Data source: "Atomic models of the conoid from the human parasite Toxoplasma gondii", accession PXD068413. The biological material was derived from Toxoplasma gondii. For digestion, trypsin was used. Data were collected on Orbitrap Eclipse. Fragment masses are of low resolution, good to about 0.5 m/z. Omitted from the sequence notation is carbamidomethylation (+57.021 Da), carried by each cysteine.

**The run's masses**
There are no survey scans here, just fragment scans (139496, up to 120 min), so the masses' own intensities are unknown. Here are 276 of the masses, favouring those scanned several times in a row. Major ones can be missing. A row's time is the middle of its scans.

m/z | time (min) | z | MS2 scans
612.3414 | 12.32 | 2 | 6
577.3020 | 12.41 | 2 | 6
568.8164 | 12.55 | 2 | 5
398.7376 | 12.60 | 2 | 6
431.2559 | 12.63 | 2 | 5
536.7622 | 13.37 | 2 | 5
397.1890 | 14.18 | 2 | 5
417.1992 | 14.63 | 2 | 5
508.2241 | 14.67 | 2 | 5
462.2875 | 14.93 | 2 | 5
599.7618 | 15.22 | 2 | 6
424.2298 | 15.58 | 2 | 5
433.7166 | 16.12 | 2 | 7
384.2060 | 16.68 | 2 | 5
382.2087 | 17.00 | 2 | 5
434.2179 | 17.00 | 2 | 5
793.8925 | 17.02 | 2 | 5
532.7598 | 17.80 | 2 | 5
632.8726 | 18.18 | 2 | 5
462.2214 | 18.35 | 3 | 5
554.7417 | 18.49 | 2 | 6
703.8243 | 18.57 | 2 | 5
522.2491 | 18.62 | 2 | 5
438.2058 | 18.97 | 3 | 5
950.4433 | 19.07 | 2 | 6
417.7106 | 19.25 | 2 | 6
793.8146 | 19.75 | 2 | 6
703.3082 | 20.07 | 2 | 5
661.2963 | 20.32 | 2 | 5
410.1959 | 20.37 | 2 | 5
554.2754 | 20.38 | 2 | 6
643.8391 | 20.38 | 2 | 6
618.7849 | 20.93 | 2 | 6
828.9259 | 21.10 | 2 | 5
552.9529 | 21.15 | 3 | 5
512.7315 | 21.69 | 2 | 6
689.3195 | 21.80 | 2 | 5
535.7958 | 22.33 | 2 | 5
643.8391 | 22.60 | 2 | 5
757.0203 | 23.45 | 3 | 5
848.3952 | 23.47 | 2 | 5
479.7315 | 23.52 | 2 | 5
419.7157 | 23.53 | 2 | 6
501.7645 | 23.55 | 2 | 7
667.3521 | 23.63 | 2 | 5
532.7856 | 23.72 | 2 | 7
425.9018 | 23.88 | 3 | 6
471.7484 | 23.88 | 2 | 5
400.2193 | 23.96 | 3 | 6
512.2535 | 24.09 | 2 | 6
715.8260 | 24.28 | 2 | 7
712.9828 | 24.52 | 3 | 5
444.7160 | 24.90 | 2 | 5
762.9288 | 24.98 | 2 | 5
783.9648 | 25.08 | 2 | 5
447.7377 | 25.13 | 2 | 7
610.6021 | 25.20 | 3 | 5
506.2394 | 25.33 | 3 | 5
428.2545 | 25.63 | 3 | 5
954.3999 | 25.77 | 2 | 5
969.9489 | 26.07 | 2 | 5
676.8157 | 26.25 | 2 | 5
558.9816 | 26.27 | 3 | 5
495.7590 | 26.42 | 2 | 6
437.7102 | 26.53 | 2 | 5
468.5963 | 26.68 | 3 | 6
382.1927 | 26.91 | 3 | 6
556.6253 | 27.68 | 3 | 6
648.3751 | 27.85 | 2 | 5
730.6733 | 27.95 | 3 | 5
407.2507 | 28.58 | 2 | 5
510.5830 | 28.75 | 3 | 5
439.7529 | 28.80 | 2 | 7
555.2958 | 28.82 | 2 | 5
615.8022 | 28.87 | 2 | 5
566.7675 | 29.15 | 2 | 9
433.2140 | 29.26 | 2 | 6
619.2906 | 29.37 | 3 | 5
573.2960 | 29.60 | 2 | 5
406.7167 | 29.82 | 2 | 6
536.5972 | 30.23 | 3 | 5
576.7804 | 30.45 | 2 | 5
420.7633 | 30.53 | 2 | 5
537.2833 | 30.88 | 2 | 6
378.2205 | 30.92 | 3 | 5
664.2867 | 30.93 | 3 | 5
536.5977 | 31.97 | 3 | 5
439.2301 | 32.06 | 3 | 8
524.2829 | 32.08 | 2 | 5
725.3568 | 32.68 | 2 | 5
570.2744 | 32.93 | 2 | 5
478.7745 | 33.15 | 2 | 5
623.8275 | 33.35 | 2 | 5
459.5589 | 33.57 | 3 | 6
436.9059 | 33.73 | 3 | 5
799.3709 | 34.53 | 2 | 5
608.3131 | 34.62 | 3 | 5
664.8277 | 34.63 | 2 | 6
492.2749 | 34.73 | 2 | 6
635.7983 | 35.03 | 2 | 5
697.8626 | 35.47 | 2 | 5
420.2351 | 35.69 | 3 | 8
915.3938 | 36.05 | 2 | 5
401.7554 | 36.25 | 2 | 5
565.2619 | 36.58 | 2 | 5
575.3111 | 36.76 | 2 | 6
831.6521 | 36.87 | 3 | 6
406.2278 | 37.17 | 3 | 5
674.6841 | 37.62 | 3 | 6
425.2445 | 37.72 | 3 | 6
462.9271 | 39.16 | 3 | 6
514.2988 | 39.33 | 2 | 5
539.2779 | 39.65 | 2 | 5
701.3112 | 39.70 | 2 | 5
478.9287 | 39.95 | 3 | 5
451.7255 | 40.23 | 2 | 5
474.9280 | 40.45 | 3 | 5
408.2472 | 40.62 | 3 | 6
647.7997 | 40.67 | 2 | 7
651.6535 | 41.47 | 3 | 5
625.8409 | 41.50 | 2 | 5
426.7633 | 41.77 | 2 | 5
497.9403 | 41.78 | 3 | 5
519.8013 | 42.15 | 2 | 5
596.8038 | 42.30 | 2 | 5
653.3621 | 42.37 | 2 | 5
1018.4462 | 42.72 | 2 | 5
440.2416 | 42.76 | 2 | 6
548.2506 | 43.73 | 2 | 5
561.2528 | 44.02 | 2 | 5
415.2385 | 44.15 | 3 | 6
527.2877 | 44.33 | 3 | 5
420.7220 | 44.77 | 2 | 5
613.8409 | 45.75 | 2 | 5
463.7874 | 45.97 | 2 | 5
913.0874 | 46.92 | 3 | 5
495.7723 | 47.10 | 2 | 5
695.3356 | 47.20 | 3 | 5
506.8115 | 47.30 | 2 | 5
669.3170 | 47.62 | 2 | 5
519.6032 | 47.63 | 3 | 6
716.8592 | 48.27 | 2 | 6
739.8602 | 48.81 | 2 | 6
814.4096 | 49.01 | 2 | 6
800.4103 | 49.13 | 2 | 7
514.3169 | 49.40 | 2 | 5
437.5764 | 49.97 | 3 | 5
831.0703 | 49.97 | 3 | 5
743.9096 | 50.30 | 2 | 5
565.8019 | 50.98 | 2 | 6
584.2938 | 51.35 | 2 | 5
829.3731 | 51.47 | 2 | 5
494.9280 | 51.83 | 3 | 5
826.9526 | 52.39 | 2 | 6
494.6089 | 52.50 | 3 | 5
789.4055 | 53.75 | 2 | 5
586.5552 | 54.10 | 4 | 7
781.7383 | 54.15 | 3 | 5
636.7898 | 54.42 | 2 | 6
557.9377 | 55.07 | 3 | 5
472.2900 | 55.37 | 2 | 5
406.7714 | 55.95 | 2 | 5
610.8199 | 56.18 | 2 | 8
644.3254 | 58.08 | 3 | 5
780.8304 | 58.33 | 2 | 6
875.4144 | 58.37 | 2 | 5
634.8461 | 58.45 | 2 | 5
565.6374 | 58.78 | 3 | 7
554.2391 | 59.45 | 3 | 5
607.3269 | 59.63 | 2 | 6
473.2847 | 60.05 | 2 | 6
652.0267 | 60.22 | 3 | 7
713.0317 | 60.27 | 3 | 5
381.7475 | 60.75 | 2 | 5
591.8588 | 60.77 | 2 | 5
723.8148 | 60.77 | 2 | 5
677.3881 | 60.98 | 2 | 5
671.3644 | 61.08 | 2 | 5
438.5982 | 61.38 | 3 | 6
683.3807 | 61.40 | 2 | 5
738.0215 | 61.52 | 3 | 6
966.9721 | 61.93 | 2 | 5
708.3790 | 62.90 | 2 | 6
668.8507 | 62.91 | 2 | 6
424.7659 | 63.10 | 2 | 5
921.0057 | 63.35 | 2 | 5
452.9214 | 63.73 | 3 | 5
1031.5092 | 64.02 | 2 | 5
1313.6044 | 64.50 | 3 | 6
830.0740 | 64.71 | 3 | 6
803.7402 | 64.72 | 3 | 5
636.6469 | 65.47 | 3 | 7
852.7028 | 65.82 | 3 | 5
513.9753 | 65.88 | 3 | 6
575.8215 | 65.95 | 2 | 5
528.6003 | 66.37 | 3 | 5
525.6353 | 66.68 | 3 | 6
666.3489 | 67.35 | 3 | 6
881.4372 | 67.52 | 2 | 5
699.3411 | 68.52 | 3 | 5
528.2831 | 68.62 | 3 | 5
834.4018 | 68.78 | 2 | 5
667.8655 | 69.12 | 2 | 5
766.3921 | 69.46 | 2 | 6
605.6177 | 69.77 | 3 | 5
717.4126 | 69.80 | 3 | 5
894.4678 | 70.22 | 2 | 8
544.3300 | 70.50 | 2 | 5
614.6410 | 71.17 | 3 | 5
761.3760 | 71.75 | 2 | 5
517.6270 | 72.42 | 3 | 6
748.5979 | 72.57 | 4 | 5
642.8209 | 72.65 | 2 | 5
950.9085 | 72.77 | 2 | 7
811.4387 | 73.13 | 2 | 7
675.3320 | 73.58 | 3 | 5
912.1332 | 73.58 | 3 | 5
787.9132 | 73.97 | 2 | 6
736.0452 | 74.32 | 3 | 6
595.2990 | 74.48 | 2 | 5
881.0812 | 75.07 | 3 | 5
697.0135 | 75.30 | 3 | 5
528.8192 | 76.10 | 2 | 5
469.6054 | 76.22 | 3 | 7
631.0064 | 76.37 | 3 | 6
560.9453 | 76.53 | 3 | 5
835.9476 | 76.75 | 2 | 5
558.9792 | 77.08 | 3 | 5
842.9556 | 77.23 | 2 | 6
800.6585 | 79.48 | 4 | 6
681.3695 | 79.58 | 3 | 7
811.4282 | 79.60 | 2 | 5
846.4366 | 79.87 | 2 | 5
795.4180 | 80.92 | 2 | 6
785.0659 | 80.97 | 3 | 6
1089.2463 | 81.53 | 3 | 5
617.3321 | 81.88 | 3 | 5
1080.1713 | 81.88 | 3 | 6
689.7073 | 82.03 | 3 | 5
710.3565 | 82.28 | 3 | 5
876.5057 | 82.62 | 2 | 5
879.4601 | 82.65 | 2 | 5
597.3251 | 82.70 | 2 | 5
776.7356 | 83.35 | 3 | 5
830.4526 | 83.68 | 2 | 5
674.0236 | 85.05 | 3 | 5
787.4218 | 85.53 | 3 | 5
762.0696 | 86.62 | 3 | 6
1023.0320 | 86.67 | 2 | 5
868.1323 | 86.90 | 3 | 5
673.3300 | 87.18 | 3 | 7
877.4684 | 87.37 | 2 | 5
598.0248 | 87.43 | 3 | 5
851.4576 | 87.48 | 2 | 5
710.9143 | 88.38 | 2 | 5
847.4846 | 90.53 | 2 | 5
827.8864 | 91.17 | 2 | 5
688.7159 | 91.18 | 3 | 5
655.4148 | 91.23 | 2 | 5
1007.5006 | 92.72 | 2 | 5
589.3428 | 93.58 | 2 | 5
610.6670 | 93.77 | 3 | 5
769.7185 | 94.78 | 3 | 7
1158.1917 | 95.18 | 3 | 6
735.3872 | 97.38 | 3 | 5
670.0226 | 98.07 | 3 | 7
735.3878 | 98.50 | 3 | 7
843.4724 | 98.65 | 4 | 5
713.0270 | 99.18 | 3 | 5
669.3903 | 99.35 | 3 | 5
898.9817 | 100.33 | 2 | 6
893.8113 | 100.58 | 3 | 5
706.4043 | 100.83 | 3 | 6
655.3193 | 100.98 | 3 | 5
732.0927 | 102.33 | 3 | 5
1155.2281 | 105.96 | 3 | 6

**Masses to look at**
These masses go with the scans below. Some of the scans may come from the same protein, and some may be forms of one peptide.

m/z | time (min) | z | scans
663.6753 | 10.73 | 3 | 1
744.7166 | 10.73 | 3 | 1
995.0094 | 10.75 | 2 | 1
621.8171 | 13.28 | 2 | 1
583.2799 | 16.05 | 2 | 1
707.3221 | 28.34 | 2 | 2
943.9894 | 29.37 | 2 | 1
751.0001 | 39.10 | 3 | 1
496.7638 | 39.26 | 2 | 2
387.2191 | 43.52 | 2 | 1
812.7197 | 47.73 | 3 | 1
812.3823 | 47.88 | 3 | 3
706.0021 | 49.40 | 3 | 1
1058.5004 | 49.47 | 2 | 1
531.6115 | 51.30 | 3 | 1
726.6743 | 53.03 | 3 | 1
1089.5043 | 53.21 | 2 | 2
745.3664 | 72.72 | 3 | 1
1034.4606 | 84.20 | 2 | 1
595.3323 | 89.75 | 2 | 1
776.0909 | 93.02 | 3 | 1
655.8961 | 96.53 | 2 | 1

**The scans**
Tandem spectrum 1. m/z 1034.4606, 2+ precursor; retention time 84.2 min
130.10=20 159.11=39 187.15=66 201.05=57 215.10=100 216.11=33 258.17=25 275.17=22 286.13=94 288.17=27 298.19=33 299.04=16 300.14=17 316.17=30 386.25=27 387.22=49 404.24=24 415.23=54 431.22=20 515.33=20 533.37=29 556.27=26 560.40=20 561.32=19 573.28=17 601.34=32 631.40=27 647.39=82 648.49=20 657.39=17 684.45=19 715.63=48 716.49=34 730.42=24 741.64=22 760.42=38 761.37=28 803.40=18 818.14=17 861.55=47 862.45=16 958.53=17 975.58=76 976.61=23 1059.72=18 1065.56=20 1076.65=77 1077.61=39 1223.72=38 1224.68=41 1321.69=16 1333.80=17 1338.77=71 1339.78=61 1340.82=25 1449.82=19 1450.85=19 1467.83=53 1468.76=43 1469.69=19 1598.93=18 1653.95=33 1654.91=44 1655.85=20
Putative peptide: DVAEWEDFTNTLNEEQK 99%
Protein: DnaJ domain-containing protein (TGME49_267430, S8EVU5)
Matched peaks: 215.10 [b2]; 286.13 [b3]; 647.39 [y5]; 1076.65 [y9]; 975.58 [y8]; 1338.77 [y11]; 187.15 [a2]; 1339.78 [y11 iso1]; 415.23 [b4]; 1467.83 [y12]; 861.55 [y7]; 1468.76 [y12 iso1]; 159.11 [immonium W]; 1077.61 [y9 iso1]; 1223.72 [y10]; 760.42 [y6]; 1653.95 [y13]; 601.34 [b5]; 533.37 [y4]; 386.25 [y3-H2O]; 258.17 [a3 or y2-NH3]; 404.24 [y3]; 730.42 [b6]; 976.61 [y8 iso1]; 275.17 [y2]; 130.10 [y1-NH3]; 648.49 [y5 iso1]; 515.33 [y4-H2O]; 1065.56 [a9]; 1449.82 [y12-H2O]; 958.53 [y8-NH3]; 573.28 [a5]; 862.45 [y7 iso1]; 1321.69 [y11-NH3]

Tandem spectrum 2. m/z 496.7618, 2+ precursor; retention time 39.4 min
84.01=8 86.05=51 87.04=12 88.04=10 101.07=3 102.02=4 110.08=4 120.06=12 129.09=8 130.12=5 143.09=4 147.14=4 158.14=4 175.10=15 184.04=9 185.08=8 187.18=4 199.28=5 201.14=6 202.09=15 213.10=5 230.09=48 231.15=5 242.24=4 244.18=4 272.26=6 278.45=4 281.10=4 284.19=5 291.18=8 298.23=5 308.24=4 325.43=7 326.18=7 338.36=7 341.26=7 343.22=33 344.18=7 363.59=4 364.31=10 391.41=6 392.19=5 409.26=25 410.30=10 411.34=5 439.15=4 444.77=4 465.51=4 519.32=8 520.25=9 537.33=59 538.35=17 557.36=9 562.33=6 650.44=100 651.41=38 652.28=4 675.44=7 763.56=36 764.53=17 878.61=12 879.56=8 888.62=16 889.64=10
Putative peptide: NDILQAYR 99%
Protein: DnaJ domain-containing protein (TGME49_267430, S8EVU5)
Matched peaks: 650.44 [y5]; 537.33 [y4]; 86.05 [immonium L/I]; 230.09 [b2]; 651.41 [y5 iso1]; 763.56 [y6]; 343.22 [b3]; 409.26 [y3]; 764.53 [y6 iso1]; 538.35 [y4 iso1]; 175.10 [y1]; 202.09 [a2]; 878.61 [y7]; 520.25 [y4-NH3]; 879.56 [y7 iso1]; 519.32 [y4-H2O]; 326.18 [b3-NH3]; 338.36 [y2]; 213.10 [b2-NH3]; 158.14 [y1-NH3]

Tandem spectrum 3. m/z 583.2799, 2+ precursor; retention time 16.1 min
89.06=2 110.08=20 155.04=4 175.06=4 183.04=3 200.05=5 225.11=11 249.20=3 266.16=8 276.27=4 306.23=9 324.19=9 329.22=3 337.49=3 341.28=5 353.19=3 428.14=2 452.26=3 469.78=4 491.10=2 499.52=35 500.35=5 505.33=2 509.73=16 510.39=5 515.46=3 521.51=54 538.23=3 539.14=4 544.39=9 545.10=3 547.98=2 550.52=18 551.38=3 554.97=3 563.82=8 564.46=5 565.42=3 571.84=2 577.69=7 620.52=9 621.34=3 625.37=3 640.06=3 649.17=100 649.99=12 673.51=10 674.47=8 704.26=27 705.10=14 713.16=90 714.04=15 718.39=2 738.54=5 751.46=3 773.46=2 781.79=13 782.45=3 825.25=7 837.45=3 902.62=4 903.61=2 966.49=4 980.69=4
Putative peptide: AQEVLM(+15.99)SDTR 90%
Protein: DnaJ domain-containing protein (TGME49_267430, S8EVU5)
Matched peaks: 200.05 [b2]; 276.27 [y2]; 966.49 [y8]; 175.06 [y1]; 329.22 [b3]; 183.04 [b2-NH3]; 625.37 [y5]; 837.45 [y7]; 428.14 [b4]

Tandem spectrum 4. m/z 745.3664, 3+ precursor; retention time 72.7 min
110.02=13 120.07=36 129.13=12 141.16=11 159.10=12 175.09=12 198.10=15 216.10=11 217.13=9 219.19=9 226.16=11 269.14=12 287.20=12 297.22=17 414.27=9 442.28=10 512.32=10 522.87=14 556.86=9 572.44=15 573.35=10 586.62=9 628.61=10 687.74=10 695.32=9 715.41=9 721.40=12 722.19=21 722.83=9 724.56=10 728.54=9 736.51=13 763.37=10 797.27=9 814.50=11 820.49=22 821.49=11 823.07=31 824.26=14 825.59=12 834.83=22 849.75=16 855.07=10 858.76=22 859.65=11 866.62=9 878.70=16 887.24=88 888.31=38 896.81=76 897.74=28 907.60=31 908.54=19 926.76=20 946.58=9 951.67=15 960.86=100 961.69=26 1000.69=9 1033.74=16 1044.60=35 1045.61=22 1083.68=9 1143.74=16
Putative peptide: AGSVFGASDADIVHSGPSFSGLR 99%
Protein: Transporter (TGME49_220600, A0A125YKT5)
Matched peaks: 960.86 [y19²⁺]; 887.24 [y18²⁺]; 120.07 [immonium F]; 1044.60 [y10]; 823.07 [y16²⁺]; 907.60 [y9]; 1045.61 [y10 iso1]; 820.49 [y8]; 858.76 [y17²⁺]; 722.19 [y14²⁺]; 908.54 [y9 iso1]; 297.22 [b4-H2O]; 1143.74 [y11]; 572.44 [y11²⁺ or b7-H2O]; 198.10 [b3-H2O]; 522.87 [y10²⁺]; 110.02 [immonium H]; 736.51 [b16²⁺]; 129.13 [b2]; 175.09 [y1]; 216.10 [b3]; 821.49 [y8 iso1]; 763.37 [y7]

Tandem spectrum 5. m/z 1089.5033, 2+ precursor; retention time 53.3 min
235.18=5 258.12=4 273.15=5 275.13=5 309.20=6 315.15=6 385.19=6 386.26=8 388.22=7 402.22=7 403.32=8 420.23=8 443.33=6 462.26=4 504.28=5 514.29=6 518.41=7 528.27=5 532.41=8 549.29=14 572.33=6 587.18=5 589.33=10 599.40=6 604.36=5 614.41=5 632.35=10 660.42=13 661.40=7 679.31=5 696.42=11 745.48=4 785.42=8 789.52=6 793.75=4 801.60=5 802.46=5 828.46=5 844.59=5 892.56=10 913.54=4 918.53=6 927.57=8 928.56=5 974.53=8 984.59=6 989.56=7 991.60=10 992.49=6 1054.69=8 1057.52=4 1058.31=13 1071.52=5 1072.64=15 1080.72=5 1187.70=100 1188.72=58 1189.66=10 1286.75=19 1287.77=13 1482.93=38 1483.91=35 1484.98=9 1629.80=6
Putative peptide: FSGQEM(+15.99)PVVPTAEEAADQAGK 99%
Protein: DnaJ domain-containing protein (TGME49_267430, S8EVU5)
Matched peaks: 1187.70 [y12]; 1188.72 [y12 iso1]; 1482.93 [y15]; 1483.91 [y15 iso1]; 1286.75 [y13]; 1072.64 [y11-H2O]; 549.29 [b5]; 660.42 [y7]; 1287.77 [y13 iso1]; 696.42 [b6]; 991.60 [b9]; 589.33 [y6]; 892.56 [b8]; 532.41 [b5-NH3]; 420.23 [b4]; 974.53 [b9-NH3]; 386.26 [y4-NH3]; 661.40 [y7 iso1]; 989.56 [y10]; 518.41 [y5]; 402.22 [b4-H2O]; 992.49 [b9 iso1]; 918.53 [y9]; 1629.80 [y16]; 572.33 [y6-NH3]; 789.52 [y8]; 1080.72 [p-H2O²⁺]; 1071.52 [b10-NH3]; 235.18 [b2]; 679.31 [b6-NH3]

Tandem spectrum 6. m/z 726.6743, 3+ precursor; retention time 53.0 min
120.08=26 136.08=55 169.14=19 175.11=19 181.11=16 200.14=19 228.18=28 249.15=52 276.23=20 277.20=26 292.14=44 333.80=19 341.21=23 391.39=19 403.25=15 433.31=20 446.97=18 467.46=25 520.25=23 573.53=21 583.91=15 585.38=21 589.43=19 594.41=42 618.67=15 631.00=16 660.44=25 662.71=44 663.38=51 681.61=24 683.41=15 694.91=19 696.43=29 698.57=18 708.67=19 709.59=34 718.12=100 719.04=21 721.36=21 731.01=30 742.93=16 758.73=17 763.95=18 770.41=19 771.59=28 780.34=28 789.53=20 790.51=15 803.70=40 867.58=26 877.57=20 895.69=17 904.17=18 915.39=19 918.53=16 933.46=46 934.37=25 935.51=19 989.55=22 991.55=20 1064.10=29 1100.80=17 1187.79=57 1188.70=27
The same neutral mass as scan 5, at another charge and at about the same time. Recurring here: that scan's b6, b9, y6, y7, y8, y9, y10 and y12.
Putative peptide: FSGQEM(+15.99)PVVPTAEEAADQAGK 90%
Protein: DnaJ domain-containing protein (TGME49_267430, S8EVU5)
Matched peaks: 1187.79 [y12]; 292.14 [b3]; 594.41 [y12²⁺]; 696.43 [b6]; 1188.70 [y12 iso1]; 660.44 [y7]; 989.55 [y10]; 991.55 [b9]; 789.53 [y8]; 589.43 [y6]; 918.53 [y9]; 631.00 [b12²⁺]; 403.25 [y4]

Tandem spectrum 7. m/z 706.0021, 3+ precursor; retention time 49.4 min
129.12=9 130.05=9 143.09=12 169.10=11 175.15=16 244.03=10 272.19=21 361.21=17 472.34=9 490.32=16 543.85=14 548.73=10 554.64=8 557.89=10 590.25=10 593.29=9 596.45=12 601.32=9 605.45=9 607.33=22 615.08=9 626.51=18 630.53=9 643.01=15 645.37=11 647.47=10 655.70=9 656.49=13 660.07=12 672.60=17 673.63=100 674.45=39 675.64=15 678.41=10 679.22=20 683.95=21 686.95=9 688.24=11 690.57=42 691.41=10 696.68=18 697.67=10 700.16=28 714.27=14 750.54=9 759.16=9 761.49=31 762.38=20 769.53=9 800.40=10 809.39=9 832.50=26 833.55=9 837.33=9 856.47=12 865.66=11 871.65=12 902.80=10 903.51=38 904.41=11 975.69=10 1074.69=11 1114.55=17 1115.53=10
Putative peptide: GLAGSGAGGGGEQDVAAASLEGER 99%
Protein: Autophagy protein 5 (TGME49_230860, A0A125YY16)
Matched peaks: 690.57 [y6]; 903.51 [y9]; 761.49 [y7]; 700.16 [p-H2O³⁺]; 832.50 [y8]; 607.33 [b15²⁺]; 1114.55 [b14]; 361.21 [y3]; 175.15 [y1]; 490.32 [y4]; 643.01 [b16²⁺]; 904.41 [y9 iso1]; 688.24 [y13²⁺]; 1115.53 [b14 iso1]; 557.89 [b14²⁺]; 691.41 [y6 iso1]; 678.41 [b17²⁺]; 833.55 [y8 iso1]

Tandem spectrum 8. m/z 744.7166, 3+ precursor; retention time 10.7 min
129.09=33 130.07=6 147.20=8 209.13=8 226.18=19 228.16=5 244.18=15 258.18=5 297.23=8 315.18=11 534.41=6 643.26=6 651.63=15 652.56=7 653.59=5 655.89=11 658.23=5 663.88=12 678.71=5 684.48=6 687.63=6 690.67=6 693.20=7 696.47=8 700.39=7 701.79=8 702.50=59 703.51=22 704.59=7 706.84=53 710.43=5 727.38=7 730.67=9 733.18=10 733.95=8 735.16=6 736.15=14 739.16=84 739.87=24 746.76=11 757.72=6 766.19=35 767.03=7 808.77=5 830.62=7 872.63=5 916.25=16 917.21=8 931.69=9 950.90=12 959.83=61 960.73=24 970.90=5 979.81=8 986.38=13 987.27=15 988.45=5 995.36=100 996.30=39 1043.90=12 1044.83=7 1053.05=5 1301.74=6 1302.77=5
Putative peptide: DKASSQRPSQSETKPASATQK 90%
Protein: DnaJ domain-containing protein (TGME49_267430, S8EVU5)
Matched peaks: 995.36 [y19²⁺]; 739.16 [p-H2O³⁺]; 959.83 [y18²⁺]; 702.50 [y7]; 706.84 [y20³⁺]; 766.19 [b14²⁺]; 129.09 [y1-H2O]; 703.51 [y7 iso1]; 226.18 [b2-H2O]; 916.25 [y17²⁺]; 651.63 [b12²⁺]; 244.18 [b2]; 986.38 [y19-H2O²⁺ or y19-NH3²⁺]; 1043.90 [b20²⁺]; 663.88 [y19³⁺]; 315.18 [b3]; 730.67 [y14²⁺]; 931.69 [y9]; 979.81 [b19²⁺]; 696.47 [b20³⁺]; 701.79 [b13²⁺]; 147.20 [y1]; 297.23 [b3-H2O]; 830.62 [y8]; 684.48 [y7-H2O]; 1301.74 [b12]; 872.63 [y16²⁺]; 808.77 [y15²⁺]; 258.18 [y2-NH3]; 1302.77 [b12 iso1]

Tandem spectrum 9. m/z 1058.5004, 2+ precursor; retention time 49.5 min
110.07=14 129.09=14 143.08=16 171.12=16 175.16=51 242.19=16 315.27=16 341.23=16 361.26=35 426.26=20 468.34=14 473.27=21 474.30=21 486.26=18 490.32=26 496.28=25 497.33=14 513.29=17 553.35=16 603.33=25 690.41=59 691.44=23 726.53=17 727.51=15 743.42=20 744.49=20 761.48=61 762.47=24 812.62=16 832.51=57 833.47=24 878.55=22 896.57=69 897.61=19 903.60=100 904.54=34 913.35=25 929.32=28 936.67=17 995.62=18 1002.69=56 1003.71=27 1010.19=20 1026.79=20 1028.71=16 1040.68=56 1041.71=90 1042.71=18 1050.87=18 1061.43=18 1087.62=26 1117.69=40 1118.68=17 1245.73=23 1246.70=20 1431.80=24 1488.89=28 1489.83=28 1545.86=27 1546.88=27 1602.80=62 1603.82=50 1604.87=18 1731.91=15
Same neutral mass as scan 7, at another charge and at about the same time. Recurring here: that scan's y1, y3, y4, y6, y7, y8 and y9.
Putative peptide: GLAGSGAGGGGEQDVAAASLEGER 99%
Protein: Autophagy protein 5 (TGME49_230860, A0A125YY16)
Matched peaks: 903.60 [y9]; 1602.80 [y17]; 761.48 [y7]; 690.41 [y6]; 832.51 [y8]; 1002.69 [y10]; 175.16 [y1]; 1603.82 [y17 iso1]; 1117.69 [y11]; 361.26 [y3]; 904.54 [y9 iso1]; 1488.89 [y15]; 1489.83 [y15 iso1]; 1003.71 [y10 iso1]; 1545.86 [y16]; 1546.88 [y16 iso1]; 490.32 [y4]; 496.28 [b7-H2O]; 603.33 [y5]; 1431.80 [y14]; 833.47 [y8 iso1]; 762.47 [y7 iso1]; 1245.73 [y12]; 691.44 [y6 iso1]; 473.27 [y4-NH3]; 744.49 [y7-NH3]; 426.26 [b6-NH3]; 743.42 [y7-H2O]; 1246.70 [y12 iso1]; 486.26 [a7]; 1118.68 [y11 iso1]; 143.08 [a2]; 171.12 [b2]; 553.35 [b8-H2O]; 242.19 [b3]

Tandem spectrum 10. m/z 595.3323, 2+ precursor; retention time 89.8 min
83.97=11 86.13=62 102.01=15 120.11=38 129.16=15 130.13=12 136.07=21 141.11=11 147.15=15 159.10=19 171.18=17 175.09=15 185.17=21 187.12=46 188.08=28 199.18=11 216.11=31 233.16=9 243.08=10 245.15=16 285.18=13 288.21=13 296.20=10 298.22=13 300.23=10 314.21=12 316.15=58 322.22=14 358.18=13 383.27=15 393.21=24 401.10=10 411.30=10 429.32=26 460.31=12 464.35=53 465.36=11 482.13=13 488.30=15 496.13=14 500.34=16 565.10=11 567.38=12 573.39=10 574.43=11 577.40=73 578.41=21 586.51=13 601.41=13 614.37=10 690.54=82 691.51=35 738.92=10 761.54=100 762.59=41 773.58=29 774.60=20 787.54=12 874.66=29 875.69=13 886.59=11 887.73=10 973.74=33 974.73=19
Putative peptide: ADELALLAAFR 99%
Protein: Autophagy protein 5 (TGME49_230860, A0A125YY16)
Matched peaks: 761.54 [y7]; 690.54 [y6]; 577.40 [y5]; 86.13 [immonium L/I]; 316.15 [b3]; 464.35 [y4]; 187.12 [b2]; 762.59 [y7 iso1]; 120.11 [immonium F]; 691.51 [y6 iso1]; 874.66 [y8]; 429.32 [b4]; 393.21 [y3]; 578.41 [y5 iso1]; 159.10 [a2]; 500.34 [b5]; 175.09 [y1]; 322.22 [y2]; 586.51 [p-H2O²⁺]; 298.22 [b3-H2O]; 288.21 [a3]; 875.69 [y8 iso1]; 465.36 [y4 iso1]; 411.30 [b4-H2O]

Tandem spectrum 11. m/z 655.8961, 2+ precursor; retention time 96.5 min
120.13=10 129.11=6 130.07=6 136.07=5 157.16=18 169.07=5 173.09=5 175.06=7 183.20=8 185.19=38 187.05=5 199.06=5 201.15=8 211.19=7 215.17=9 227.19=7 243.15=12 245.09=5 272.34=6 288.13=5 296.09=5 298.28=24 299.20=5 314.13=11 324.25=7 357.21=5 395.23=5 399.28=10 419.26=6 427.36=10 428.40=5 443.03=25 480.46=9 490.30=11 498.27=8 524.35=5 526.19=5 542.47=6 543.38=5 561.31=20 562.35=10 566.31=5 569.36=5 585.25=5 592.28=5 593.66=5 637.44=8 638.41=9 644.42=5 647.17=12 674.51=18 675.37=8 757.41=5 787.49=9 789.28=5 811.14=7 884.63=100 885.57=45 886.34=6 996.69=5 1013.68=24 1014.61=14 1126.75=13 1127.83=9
Putative peptide: ALLEPLLAAFPR 99%
Protein: Uncharacterized protein (TGME49_262990, S8F1S3)
Matched peaks: 884.63 [y8]; 885.57 [y8 iso1]; 185.19 [b2]; 443.03 [y8²⁺]; 298.28 [b3]; 1013.68 [y9]; 561.31 [y5]; 674.51 [y6]; 157.16 [a2 or y1-H2O]; 1014.61 [y9 iso1]; 1126.75 [y10]; 647.17 [p-H2O²⁺]; 490.30 [y4]; 427.36 [b4]; 120.13 [immonium F]; 399.28 [a4]; 1127.83 [y10 iso1]; 787.49 [y7]; 637.44 [b6]; 675.37 [y6 iso1]; 175.06 [y1]; 419.26 [y3]; 272.34 [y2]; 996.69 [y9-NH3]; 524.35 [b5]

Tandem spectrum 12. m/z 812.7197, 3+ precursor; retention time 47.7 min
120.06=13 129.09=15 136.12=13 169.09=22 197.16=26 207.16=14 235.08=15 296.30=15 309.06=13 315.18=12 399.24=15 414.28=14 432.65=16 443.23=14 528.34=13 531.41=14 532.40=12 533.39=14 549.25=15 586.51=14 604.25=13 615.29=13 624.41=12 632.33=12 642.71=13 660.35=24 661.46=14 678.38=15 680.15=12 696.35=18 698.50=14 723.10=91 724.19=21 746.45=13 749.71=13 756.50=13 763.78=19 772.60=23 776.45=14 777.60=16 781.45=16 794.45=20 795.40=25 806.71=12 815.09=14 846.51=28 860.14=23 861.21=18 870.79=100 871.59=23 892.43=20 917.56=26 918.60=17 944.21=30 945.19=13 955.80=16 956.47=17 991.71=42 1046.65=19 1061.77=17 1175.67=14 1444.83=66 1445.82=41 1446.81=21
Putative peptide: FSGQEM(+15.99)PVVPTAEEAADQAGKEK at M+1 99%
Protein: DnaJ domain-containing protein (TGME49_267430, S8EVU5)
Matched peaks: 870.79 [y17²⁺]; 723.10 [y14²⁺]; 1444.83 [y14]; 991.71 [b9]; 1445.82 [y14 iso1]; 944.21 [y18²⁺]; 846.51 [y8]; 917.56 [y9]; 795.40 [b15²⁺]; 660.35 [y6]; 772.60 [y15²⁺]; 892.43 [b8]; 1046.65 [y10]; 696.35 [b6]; 918.60 [y9 iso1]; 678.38 [b6-H2O]; 235.08 [b2]; 549.25 [b5]; 207.16 [a2]; 1175.67 [y11]; 586.51 [b11-H2O²⁺]; 776.45 [b7-NH3]; 120.06 [immonium F]; 532.40 [y5]; 806.71 [p-H2O³⁺]

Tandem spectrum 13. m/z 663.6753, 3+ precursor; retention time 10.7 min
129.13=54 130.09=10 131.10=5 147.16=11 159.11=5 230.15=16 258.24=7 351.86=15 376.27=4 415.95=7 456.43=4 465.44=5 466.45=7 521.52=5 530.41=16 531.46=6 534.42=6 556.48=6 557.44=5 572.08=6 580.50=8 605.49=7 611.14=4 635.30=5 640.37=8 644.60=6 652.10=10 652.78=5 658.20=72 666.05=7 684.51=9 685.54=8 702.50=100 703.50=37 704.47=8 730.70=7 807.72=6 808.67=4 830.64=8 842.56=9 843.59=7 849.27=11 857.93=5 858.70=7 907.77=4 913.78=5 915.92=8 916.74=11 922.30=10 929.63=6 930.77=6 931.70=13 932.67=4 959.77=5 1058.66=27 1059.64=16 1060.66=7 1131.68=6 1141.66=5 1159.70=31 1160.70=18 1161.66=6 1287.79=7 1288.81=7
Against scan 8, this peptide measures about 243.12 Da lighter. The peaks in common include that scan's y1, y7, y8, y9, y14²⁺ and y18²⁺. Shifted by that mass, divided by the ion's charge: scan 8's b12 to 1058.66 (b10 here), b13²⁺ to 580.50 (b11²⁺ here), b14²⁺ to 644.60 (b12²⁺ here), b20²⁺ to 922.30 (b18²⁺ here).
Putative peptide: ASSQRPSQSETKPASATQK 90%
Protein: DnaJ domain-containing protein (TGME49_267430, S8EVU5)
Matched peaks: 702.50 [y7]; 129.13 [y1-H2O]; 703.50 [y7 iso1]; 1159.70 [b11]; 1058.66 [b10]; 1160.70 [b11 iso1]; 1059.64 [b10 iso1]; 530.41 [b5]; 351.86 [y7²⁺]; 931.70 [y9]; 849.27 [b17-H2O²⁺]; 147.16 [y1]; 922.30 [b18²⁺]; 842.56 [b8]; 640.37 [y18³⁺]; 830.64 [y8]; 580.50 [b11²⁺]; 730.70 [y14²⁺]; 1287.79 [b12]; 1288.81 [b12 iso1]; 466.45 [y9²⁺]; 605.49 [y6]; 415.95 [y8²⁺]; 258.24 [y2-NH3]; 644.60 [b12²⁺]; 534.42 [y5]; 929.63 [b9]; 807.72 [b16²⁺]; 531.46 [b5 iso1]; 159.11 [b2]; 1141.66 [b11-H2O]; 465.44 [b9²⁺]; 959.77 [y18²⁺]; 376.27 [y3]; 932.67 [y9 iso1]

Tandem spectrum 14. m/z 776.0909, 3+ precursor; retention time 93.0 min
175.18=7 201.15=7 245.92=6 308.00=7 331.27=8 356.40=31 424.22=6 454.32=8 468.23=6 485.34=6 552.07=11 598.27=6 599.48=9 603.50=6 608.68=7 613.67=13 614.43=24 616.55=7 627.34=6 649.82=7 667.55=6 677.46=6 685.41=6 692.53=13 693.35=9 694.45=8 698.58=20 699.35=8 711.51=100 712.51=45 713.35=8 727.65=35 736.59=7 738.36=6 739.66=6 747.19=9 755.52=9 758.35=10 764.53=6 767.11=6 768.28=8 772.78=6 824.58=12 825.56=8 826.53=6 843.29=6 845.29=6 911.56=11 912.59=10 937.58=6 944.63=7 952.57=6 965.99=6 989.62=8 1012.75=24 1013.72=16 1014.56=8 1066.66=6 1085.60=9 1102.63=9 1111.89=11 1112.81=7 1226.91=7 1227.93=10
Putative peptide: ENTGTLSASQLLVTSLPPIAASR 99%
Protein: Transporter (TGME49_220600, A0A125YKT5)
Matched peaks: 711.51 [y7]; 712.51 [y7 iso1]; 356.40 [y7²⁺]; 1012.75 [y10]; 614.43 [y6]; 1013.72 [y10 iso1]; 824.58 [y8]; 552.07 [b11²⁺]; 911.56 [y9]; 599.48 [b12-H2O²⁺ or b6-NH3]; 1102.63 [b11]; 1085.60 [b11-NH3]; 989.62 [b10]; 825.56 [y8 iso1]; 175.18 [y1]; 485.34 [b5-H2O]; 598.27 [b6-H2O]; 685.41 [b7-H2O]

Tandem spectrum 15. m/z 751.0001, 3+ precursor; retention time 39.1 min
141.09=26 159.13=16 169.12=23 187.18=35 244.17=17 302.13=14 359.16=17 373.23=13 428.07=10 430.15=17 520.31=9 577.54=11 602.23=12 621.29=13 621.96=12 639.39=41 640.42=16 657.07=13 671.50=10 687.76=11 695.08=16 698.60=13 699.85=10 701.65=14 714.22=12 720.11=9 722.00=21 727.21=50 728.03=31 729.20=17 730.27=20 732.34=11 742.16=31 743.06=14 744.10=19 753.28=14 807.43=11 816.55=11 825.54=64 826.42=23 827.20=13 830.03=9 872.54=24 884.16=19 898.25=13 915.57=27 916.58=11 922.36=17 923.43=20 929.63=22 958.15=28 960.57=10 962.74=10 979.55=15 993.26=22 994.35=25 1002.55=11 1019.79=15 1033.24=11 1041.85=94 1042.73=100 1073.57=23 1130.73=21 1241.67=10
Putative peptide: DAGDAGDPAGSDAGDGAVLPTHER 90%
Protein: Autophagy protein 5 (TGME49_230860, A0A125YY16)
Matched peaks: 825.54 [y17²⁺]; 639.39 [y5]; 187.18 [b2]; 169.12 [b2-H2O]; 359.16 [b4]; 430.15 [b5]; 244.17 [b3]; 640.42 [y5 iso1]; 159.13 [a2]; 979.55 [y9]; 621.29 [y5-H2O]; 602.23 [b7]; 1033.24 [y22²⁺]

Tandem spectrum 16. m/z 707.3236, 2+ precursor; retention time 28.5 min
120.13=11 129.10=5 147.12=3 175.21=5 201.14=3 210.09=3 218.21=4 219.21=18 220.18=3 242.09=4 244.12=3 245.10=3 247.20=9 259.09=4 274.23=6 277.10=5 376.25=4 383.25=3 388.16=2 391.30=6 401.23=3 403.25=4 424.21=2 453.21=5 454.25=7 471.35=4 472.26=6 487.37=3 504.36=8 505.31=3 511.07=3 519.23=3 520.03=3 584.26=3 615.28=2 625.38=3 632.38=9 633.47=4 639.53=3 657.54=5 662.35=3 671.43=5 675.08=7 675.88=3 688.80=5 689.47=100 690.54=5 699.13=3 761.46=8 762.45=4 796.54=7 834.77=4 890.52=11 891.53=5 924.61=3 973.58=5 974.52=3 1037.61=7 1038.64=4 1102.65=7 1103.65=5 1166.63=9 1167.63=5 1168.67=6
Putative peptide: not identified

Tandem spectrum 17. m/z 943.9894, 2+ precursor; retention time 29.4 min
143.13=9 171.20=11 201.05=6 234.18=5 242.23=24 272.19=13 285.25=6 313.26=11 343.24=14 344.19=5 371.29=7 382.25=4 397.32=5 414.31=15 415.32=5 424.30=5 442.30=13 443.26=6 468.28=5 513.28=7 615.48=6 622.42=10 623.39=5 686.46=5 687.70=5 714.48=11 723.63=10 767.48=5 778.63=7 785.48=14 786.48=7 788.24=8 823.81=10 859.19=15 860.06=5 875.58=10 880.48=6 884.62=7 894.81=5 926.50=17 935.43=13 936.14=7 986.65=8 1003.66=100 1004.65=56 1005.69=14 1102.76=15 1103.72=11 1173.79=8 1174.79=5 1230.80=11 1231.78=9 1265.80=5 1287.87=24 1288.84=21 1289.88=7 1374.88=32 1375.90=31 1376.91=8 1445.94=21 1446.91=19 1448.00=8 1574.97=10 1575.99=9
Putative peptide: VAAAEASGGAVPQRPSGFSK 99%
Protein: DnaJ domain-containing protein (TGME49_267430, S8EVU5)
Matched peaks: 1003.66 [y9]; 1004.65 [y9 iso1]; 1374.88 [y14]; 1375.90 [y14 iso1]; 1287.87 [y13]; 242.23 [b3]; 1445.94 [y15]; 1288.84 [y13 iso1]; 1446.91 [y15 iso1]; 414.31 [a5]; 1102.76 [y10]; 859.19 [y18²⁺]; 785.48 [b10]; 935.43 [p-H2O²⁺]; 442.30 [b5]; 1230.80 [y12]; 313.26 [b4]; 171.20 [b2]; 1103.72 [y10 iso1]; 714.48 [b9]; 823.81 [y17²⁺]; 723.63 [y15²⁺]; 622.42 [y6]; 1574.97 [y16]; 1231.78 [y12 iso1]; 143.13 [a2]; 1575.99 [y16 iso1]; 1173.79 [y11]; 986.65 [y9-NH3]; 788.24 [y16²⁺]; 513.28 [b6]; 786.48 [b10 iso1]; 778.63 [y7]; 884.62 [b11]; 285.25 [a4]; 1174.79 [y11 iso1]; 894.81 [y19²⁺]; 424.30 [b5-H2O]; 686.46 [a9]; 767.48 [b10-H2O]; 234.18 [y2]; 623.39 [y6 iso1]; 1265.80 [b14]

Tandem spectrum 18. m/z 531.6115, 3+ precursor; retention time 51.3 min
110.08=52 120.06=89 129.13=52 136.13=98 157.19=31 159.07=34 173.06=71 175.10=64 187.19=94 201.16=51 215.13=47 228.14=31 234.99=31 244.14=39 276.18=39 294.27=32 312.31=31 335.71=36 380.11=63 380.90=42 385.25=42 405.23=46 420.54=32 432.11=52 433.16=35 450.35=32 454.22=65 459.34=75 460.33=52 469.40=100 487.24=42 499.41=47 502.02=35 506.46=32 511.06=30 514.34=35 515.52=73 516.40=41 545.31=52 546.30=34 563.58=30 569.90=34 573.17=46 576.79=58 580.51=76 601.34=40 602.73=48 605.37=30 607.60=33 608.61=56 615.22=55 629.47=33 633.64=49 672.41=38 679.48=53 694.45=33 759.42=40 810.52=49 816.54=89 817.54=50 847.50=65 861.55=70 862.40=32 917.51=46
Putative peptide: QASYLLTGSAAAFHR 99%
Protein: Autophagy protein 5 (TGME49_230860, A0A125YY16)
Matched peaks: 136.13 [immonium Y]; 120.06 [immonium F]; 816.54 [y8]; 459.34 [y3]; 175.10 [y1]; 110.08 [immonium H]; 817.54 [y8 iso1]; 917.51 [y9]; 601.34 [y5]; 759.42 [y7]; 672.41 [y6]; 450.35 [b4]; 312.31 [y2]

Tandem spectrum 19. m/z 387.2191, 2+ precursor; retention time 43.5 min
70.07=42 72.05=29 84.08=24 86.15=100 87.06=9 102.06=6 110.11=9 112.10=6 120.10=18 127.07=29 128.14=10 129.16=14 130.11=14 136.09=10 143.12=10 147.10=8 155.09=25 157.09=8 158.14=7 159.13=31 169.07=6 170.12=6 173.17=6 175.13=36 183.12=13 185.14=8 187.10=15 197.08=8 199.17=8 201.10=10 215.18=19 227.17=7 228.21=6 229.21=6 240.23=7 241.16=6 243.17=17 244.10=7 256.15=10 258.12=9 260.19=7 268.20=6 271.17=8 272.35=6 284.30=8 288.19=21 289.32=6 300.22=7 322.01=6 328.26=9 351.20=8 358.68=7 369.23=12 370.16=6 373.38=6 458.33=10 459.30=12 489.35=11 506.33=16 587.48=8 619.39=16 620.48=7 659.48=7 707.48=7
Putative peptide: no reliable match

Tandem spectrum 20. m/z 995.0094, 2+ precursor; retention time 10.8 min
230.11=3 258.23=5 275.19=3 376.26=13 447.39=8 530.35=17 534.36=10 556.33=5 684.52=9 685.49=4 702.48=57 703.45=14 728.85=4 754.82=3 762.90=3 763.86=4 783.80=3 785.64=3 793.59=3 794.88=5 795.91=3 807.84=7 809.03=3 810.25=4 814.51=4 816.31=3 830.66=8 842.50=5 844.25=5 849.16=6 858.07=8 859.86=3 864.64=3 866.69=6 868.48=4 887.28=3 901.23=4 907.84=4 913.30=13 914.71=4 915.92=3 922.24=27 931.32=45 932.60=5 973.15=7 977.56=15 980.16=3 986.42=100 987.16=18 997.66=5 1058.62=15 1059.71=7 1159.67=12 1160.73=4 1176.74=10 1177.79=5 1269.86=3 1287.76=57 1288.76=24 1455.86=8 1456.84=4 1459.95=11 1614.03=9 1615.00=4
The same neutral mass as scan 13, at another charge and at about the same time. The peaks in common include that scan's b10, b11, b12, b18²⁺, y3, y5, y7 and y8.
Putative peptide: ASSQRPSQSETKPASATQK 90%
Protein: DnaJ domain-containing protein (TGME49_267430, S8EVU5)
Matched peaks: 986.42 [p-H2O²⁺]; 702.48 [y7]; 1287.76 [b12]; 922.24 [b18²⁺]; 1288.76 [b12 iso1]; 530.35 [b5]; 1058.62 [b10]; 703.45 [y7 iso1]; 376.26 [y3]; 913.30 [b18-H2O²⁺]; 1159.67 [b11]; 1459.95 [y14]; 534.36 [y5]; 1614.03 [b16]; 684.52 [y7-H2O]; 1455.86 [b14]; 858.07 [b17²⁺]; 830.66 [y8]; 447.39 [y4]; 1059.71 [b10 iso1]; 842.50 [b8]; 258.23 [y2-NH3]; 1160.73 [b11 iso1]; 1615.00 [b16 iso1]; 914.71 [y9-NH3]; 814.51 [a8]; 1456.84 [b14 iso1]; 1269.86 [b12-H2O]; 275.19 [y2]

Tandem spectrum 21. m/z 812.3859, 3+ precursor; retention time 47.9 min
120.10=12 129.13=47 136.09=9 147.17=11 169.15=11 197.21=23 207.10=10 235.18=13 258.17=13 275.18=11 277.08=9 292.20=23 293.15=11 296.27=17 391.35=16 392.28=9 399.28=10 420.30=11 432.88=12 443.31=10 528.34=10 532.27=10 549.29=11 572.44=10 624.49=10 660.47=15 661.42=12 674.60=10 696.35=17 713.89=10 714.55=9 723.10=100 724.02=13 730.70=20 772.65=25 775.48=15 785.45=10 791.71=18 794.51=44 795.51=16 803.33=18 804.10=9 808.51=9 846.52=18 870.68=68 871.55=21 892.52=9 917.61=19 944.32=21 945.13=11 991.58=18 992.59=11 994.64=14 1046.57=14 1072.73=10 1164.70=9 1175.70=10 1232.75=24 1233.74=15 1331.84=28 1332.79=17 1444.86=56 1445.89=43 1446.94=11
Relative to scan 6, this peptide measures about 257.13 Da heavier. Recurring here: scan 6's b3, b6 and b9. Moved by the same mass: that scan's y4 to 660.47 (y6 here), y6 to 846.52 (y8 here), y7 to 917.61 (y9 here), y8 to 1046.57 (y10 here), y9 to 1175.70 (y11 here).
Putative peptide: FSGQEM(+15.99)PVVPTAEEAADQAGKEK 99%
Protein: DnaJ domain-containing protein (TGME49_267430, S8EVU5)
Matched peaks: 723.10 [y14²⁺]; 870.68 [y17²⁺]; 1444.86 [y14]; 129.13 [y1-H2O]; 1445.89 [y14 iso1]; 772.65 [y15²⁺]; 292.20 [b3]; 944.32 [y18²⁺]; 917.61 [y9]; 991.58 [b9]; 846.52 [y8]; 696.35 [b6]; 775.48 [y7]; 660.47 [y6]; 1046.57 [y10]; 235.18 [b2]; 120.10 [immonium F]; 147.17 [y1]; 549.29 [b5]; 275.18 [b5²⁺ or b3-NH3]; 420.30 [b4]; 992.59 [b9 iso1]; 674.60 [y13²⁺]; 443.31 [y4-H2O]; 713.89 [y14-H2O²⁺]; 1072.73 [y20²⁺]; 532.27 [b5-NH3 or y5]; 1175.70 [y11]; 207.10 [a2]; 892.52 [b8]

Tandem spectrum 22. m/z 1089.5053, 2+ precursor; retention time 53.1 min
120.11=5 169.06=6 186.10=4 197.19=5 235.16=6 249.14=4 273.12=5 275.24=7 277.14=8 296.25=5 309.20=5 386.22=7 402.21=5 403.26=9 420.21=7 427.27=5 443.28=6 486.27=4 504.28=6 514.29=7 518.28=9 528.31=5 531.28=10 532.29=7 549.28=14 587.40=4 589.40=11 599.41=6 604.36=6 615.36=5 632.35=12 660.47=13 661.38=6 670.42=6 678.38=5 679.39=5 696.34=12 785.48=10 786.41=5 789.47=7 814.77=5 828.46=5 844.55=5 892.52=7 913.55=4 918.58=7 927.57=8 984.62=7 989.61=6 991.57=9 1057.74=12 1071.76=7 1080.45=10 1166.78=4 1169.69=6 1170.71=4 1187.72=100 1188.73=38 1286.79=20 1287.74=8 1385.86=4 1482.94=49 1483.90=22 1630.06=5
Same precursor as scan 5 and at about the same time. The peaks in common include that scan's y7, y8, y9, y10, y12, y13, y15 and y16.
Putative peptide: FSGQEM(+15.99)PVVPTAEEAADQAGK 99%
Protein: DnaJ domain-containing protein (TGME49_267430, S8EVU5)
Matched peaks: 1187.72 [y12]; 1482.94 [y15]; 1188.73 [y12 iso1]; 1483.90 [y15 iso1]; 1286.79 [y13]; 549.28 [b5]; 660.47 [y7]; 696.34 [b6]; 589.40 [y6]; 531.28 [b5-H2O]; 1080.45 [p-H2O²⁺]; 991.57 [b9]; 403.26 [y4 or b4-NH3]; 518.28 [y5]; 1287.74 [y13 iso1]; 892.52 [b8]; 918.58 [y9]; 420.21 [b4]; 386.22 [y4-NH3]; 789.47 [y8]; 275.24 [y3]; 1071.76 [b10-NH3]; 1169.69 [y12-H2O]; 989.61 [y10]; 661.38 [y7 iso1]; 235.16 [b2]; 678.38 [b6-H2O]; 1630.06 [y16]; 402.21 [b4-H2O]; 186.10 [y2-H2O]; 1385.86 [y14]

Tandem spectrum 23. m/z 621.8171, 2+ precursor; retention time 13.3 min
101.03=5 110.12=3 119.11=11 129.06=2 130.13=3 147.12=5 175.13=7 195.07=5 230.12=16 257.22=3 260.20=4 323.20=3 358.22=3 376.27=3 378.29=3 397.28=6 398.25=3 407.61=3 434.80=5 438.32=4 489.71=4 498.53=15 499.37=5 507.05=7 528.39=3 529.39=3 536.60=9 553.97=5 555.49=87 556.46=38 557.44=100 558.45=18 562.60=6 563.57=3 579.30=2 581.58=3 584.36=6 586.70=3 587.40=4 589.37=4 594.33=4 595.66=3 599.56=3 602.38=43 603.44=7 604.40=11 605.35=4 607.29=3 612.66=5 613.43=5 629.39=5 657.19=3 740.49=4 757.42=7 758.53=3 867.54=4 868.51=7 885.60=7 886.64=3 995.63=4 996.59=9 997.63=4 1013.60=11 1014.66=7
Putative peptide: TQQQQMTHLK 99%
Protein: DnaJ domain-containing protein (TGME49_267430, S8EVU5)
Matched peaks: 230.12 [b2]; 498.53 [y8-H2O²⁺ or y4]; 1013.60 [y8]; 996.59 [y8-NH3]; 885.60 [y7]; 868.51 [y7-NH3]; 757.42 [y6]; 1014.66 [y8 iso1]; 397.28 [y3]; 147.12 [y1]; 629.39 [y5]; 260.20 [y2]; 995.63 [y8-H2O]; 997.63 [y8-NH3 iso1]; 740.49 [y6-NH3]; 867.54 [y7-H2O]; 886.64 [y7 iso1]; 358.22 [b3]; 130.13 [y1-NH3]; 110.12 [immonium H]; 758.53 [y6 iso1]

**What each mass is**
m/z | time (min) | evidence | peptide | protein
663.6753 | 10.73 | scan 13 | ASSQRPSQSETKPASATQK | DnaJ domain-containing protein (S8EVU5)
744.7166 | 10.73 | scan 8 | DKASSQRPSQSETKPASATQK | DnaJ domain-containing protein (S8EVU5)
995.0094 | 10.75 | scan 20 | ASSQRPSQSETKPASATQK | DnaJ domain-containing protein (S8EVU5)
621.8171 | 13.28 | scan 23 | TQQQQMTHLK | DnaJ domain-containing protein (S8EVU5)
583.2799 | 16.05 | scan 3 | AQEVLM(+15.99)SDTR | DnaJ domain-containing protein (S8EVU5)
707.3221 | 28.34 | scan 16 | unknown | -
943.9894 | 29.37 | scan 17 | VAAAEASGGAVPQRPSGFSK | DnaJ domain-containing protein (S8EVU5)
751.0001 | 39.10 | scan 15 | DAGDAGDPAGSDAGDGAVLPTHER | Autophagy protein 5 (A0A125YY16)
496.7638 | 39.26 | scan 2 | NDILQAYR | DnaJ domain-containing protein (S8EVU5)
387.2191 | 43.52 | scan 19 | unknown | -
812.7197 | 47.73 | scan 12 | FSGQEM(+15.99)PVVPTAEEAADQAGKEK at M+1 | DnaJ domain-containing protein (S8EVU5)
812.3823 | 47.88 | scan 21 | FSGQEM(+15.99)PVVPTAEEAADQAGKEK | DnaJ domain-containing protein (S8EVU5)
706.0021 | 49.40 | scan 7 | GLAGSGAGGGGEQDVAAASLEGER | Autophagy protein 5 (A0A125YY16)
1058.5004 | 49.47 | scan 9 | GLAGSGAGGGGEQDVAAASLEGER | Autophagy protein 5 (A0A125YY16)
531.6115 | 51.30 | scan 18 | QASYLLTGSAAAFHR | Autophagy protein 5 (A0A125YY16)
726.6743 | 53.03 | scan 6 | FSGQEM(+15.99)PVVPTAEEAADQAGK | DnaJ domain-containing protein (S8EVU5)
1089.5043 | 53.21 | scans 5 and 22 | FSGQEM(+15.99)PVVPTAEEAADQAGK | DnaJ domain-containing protein (S8EVU5)
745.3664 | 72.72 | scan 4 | AGSVFGASDADIVHSGPSFSGLR | Transporter (A0A125YKT5)
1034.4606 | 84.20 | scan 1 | DVAEWEDFTNTLNEEQK | DnaJ domain-containing protein (S8EVU5)
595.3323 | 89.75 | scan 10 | ADELALLAAFR | Autophagy protein 5 (A0A125YY16)
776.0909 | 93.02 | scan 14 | ENTGTLSASQLLVTSLPPIAASR | Transporter (A0A125YKT5)
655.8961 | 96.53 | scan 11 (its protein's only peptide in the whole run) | ALLEPLLAAFPR | Uncharacterized protein (S8F1S3) (rests on one peptide)

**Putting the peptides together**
- Scans 1, 2, 3, 5, 6, 8, 12, 13, 17, 20, 21, 22 and 23: 9 peptides of DnaJ domain-containing protein (TGME49_267430, S8EVU5). These scans cover residues 75-82, 93-112, 125-134, 296-305, 313-356 and 360-376 of its 425 residues.
- Scans 4 and 14: 2 peptides of Transporter (TGME49_220600, A0A125YKT5). These scans cover residues 462-507 of its 755 residues.
- Scans 7, 9, 10, 15 and 18: 4 peptides of Autophagy protein 5 (TGME49_230860, A0A125YY16). These scans cover residues 307-330, 464-478, 482-492 and 620-643 of its 903 residues.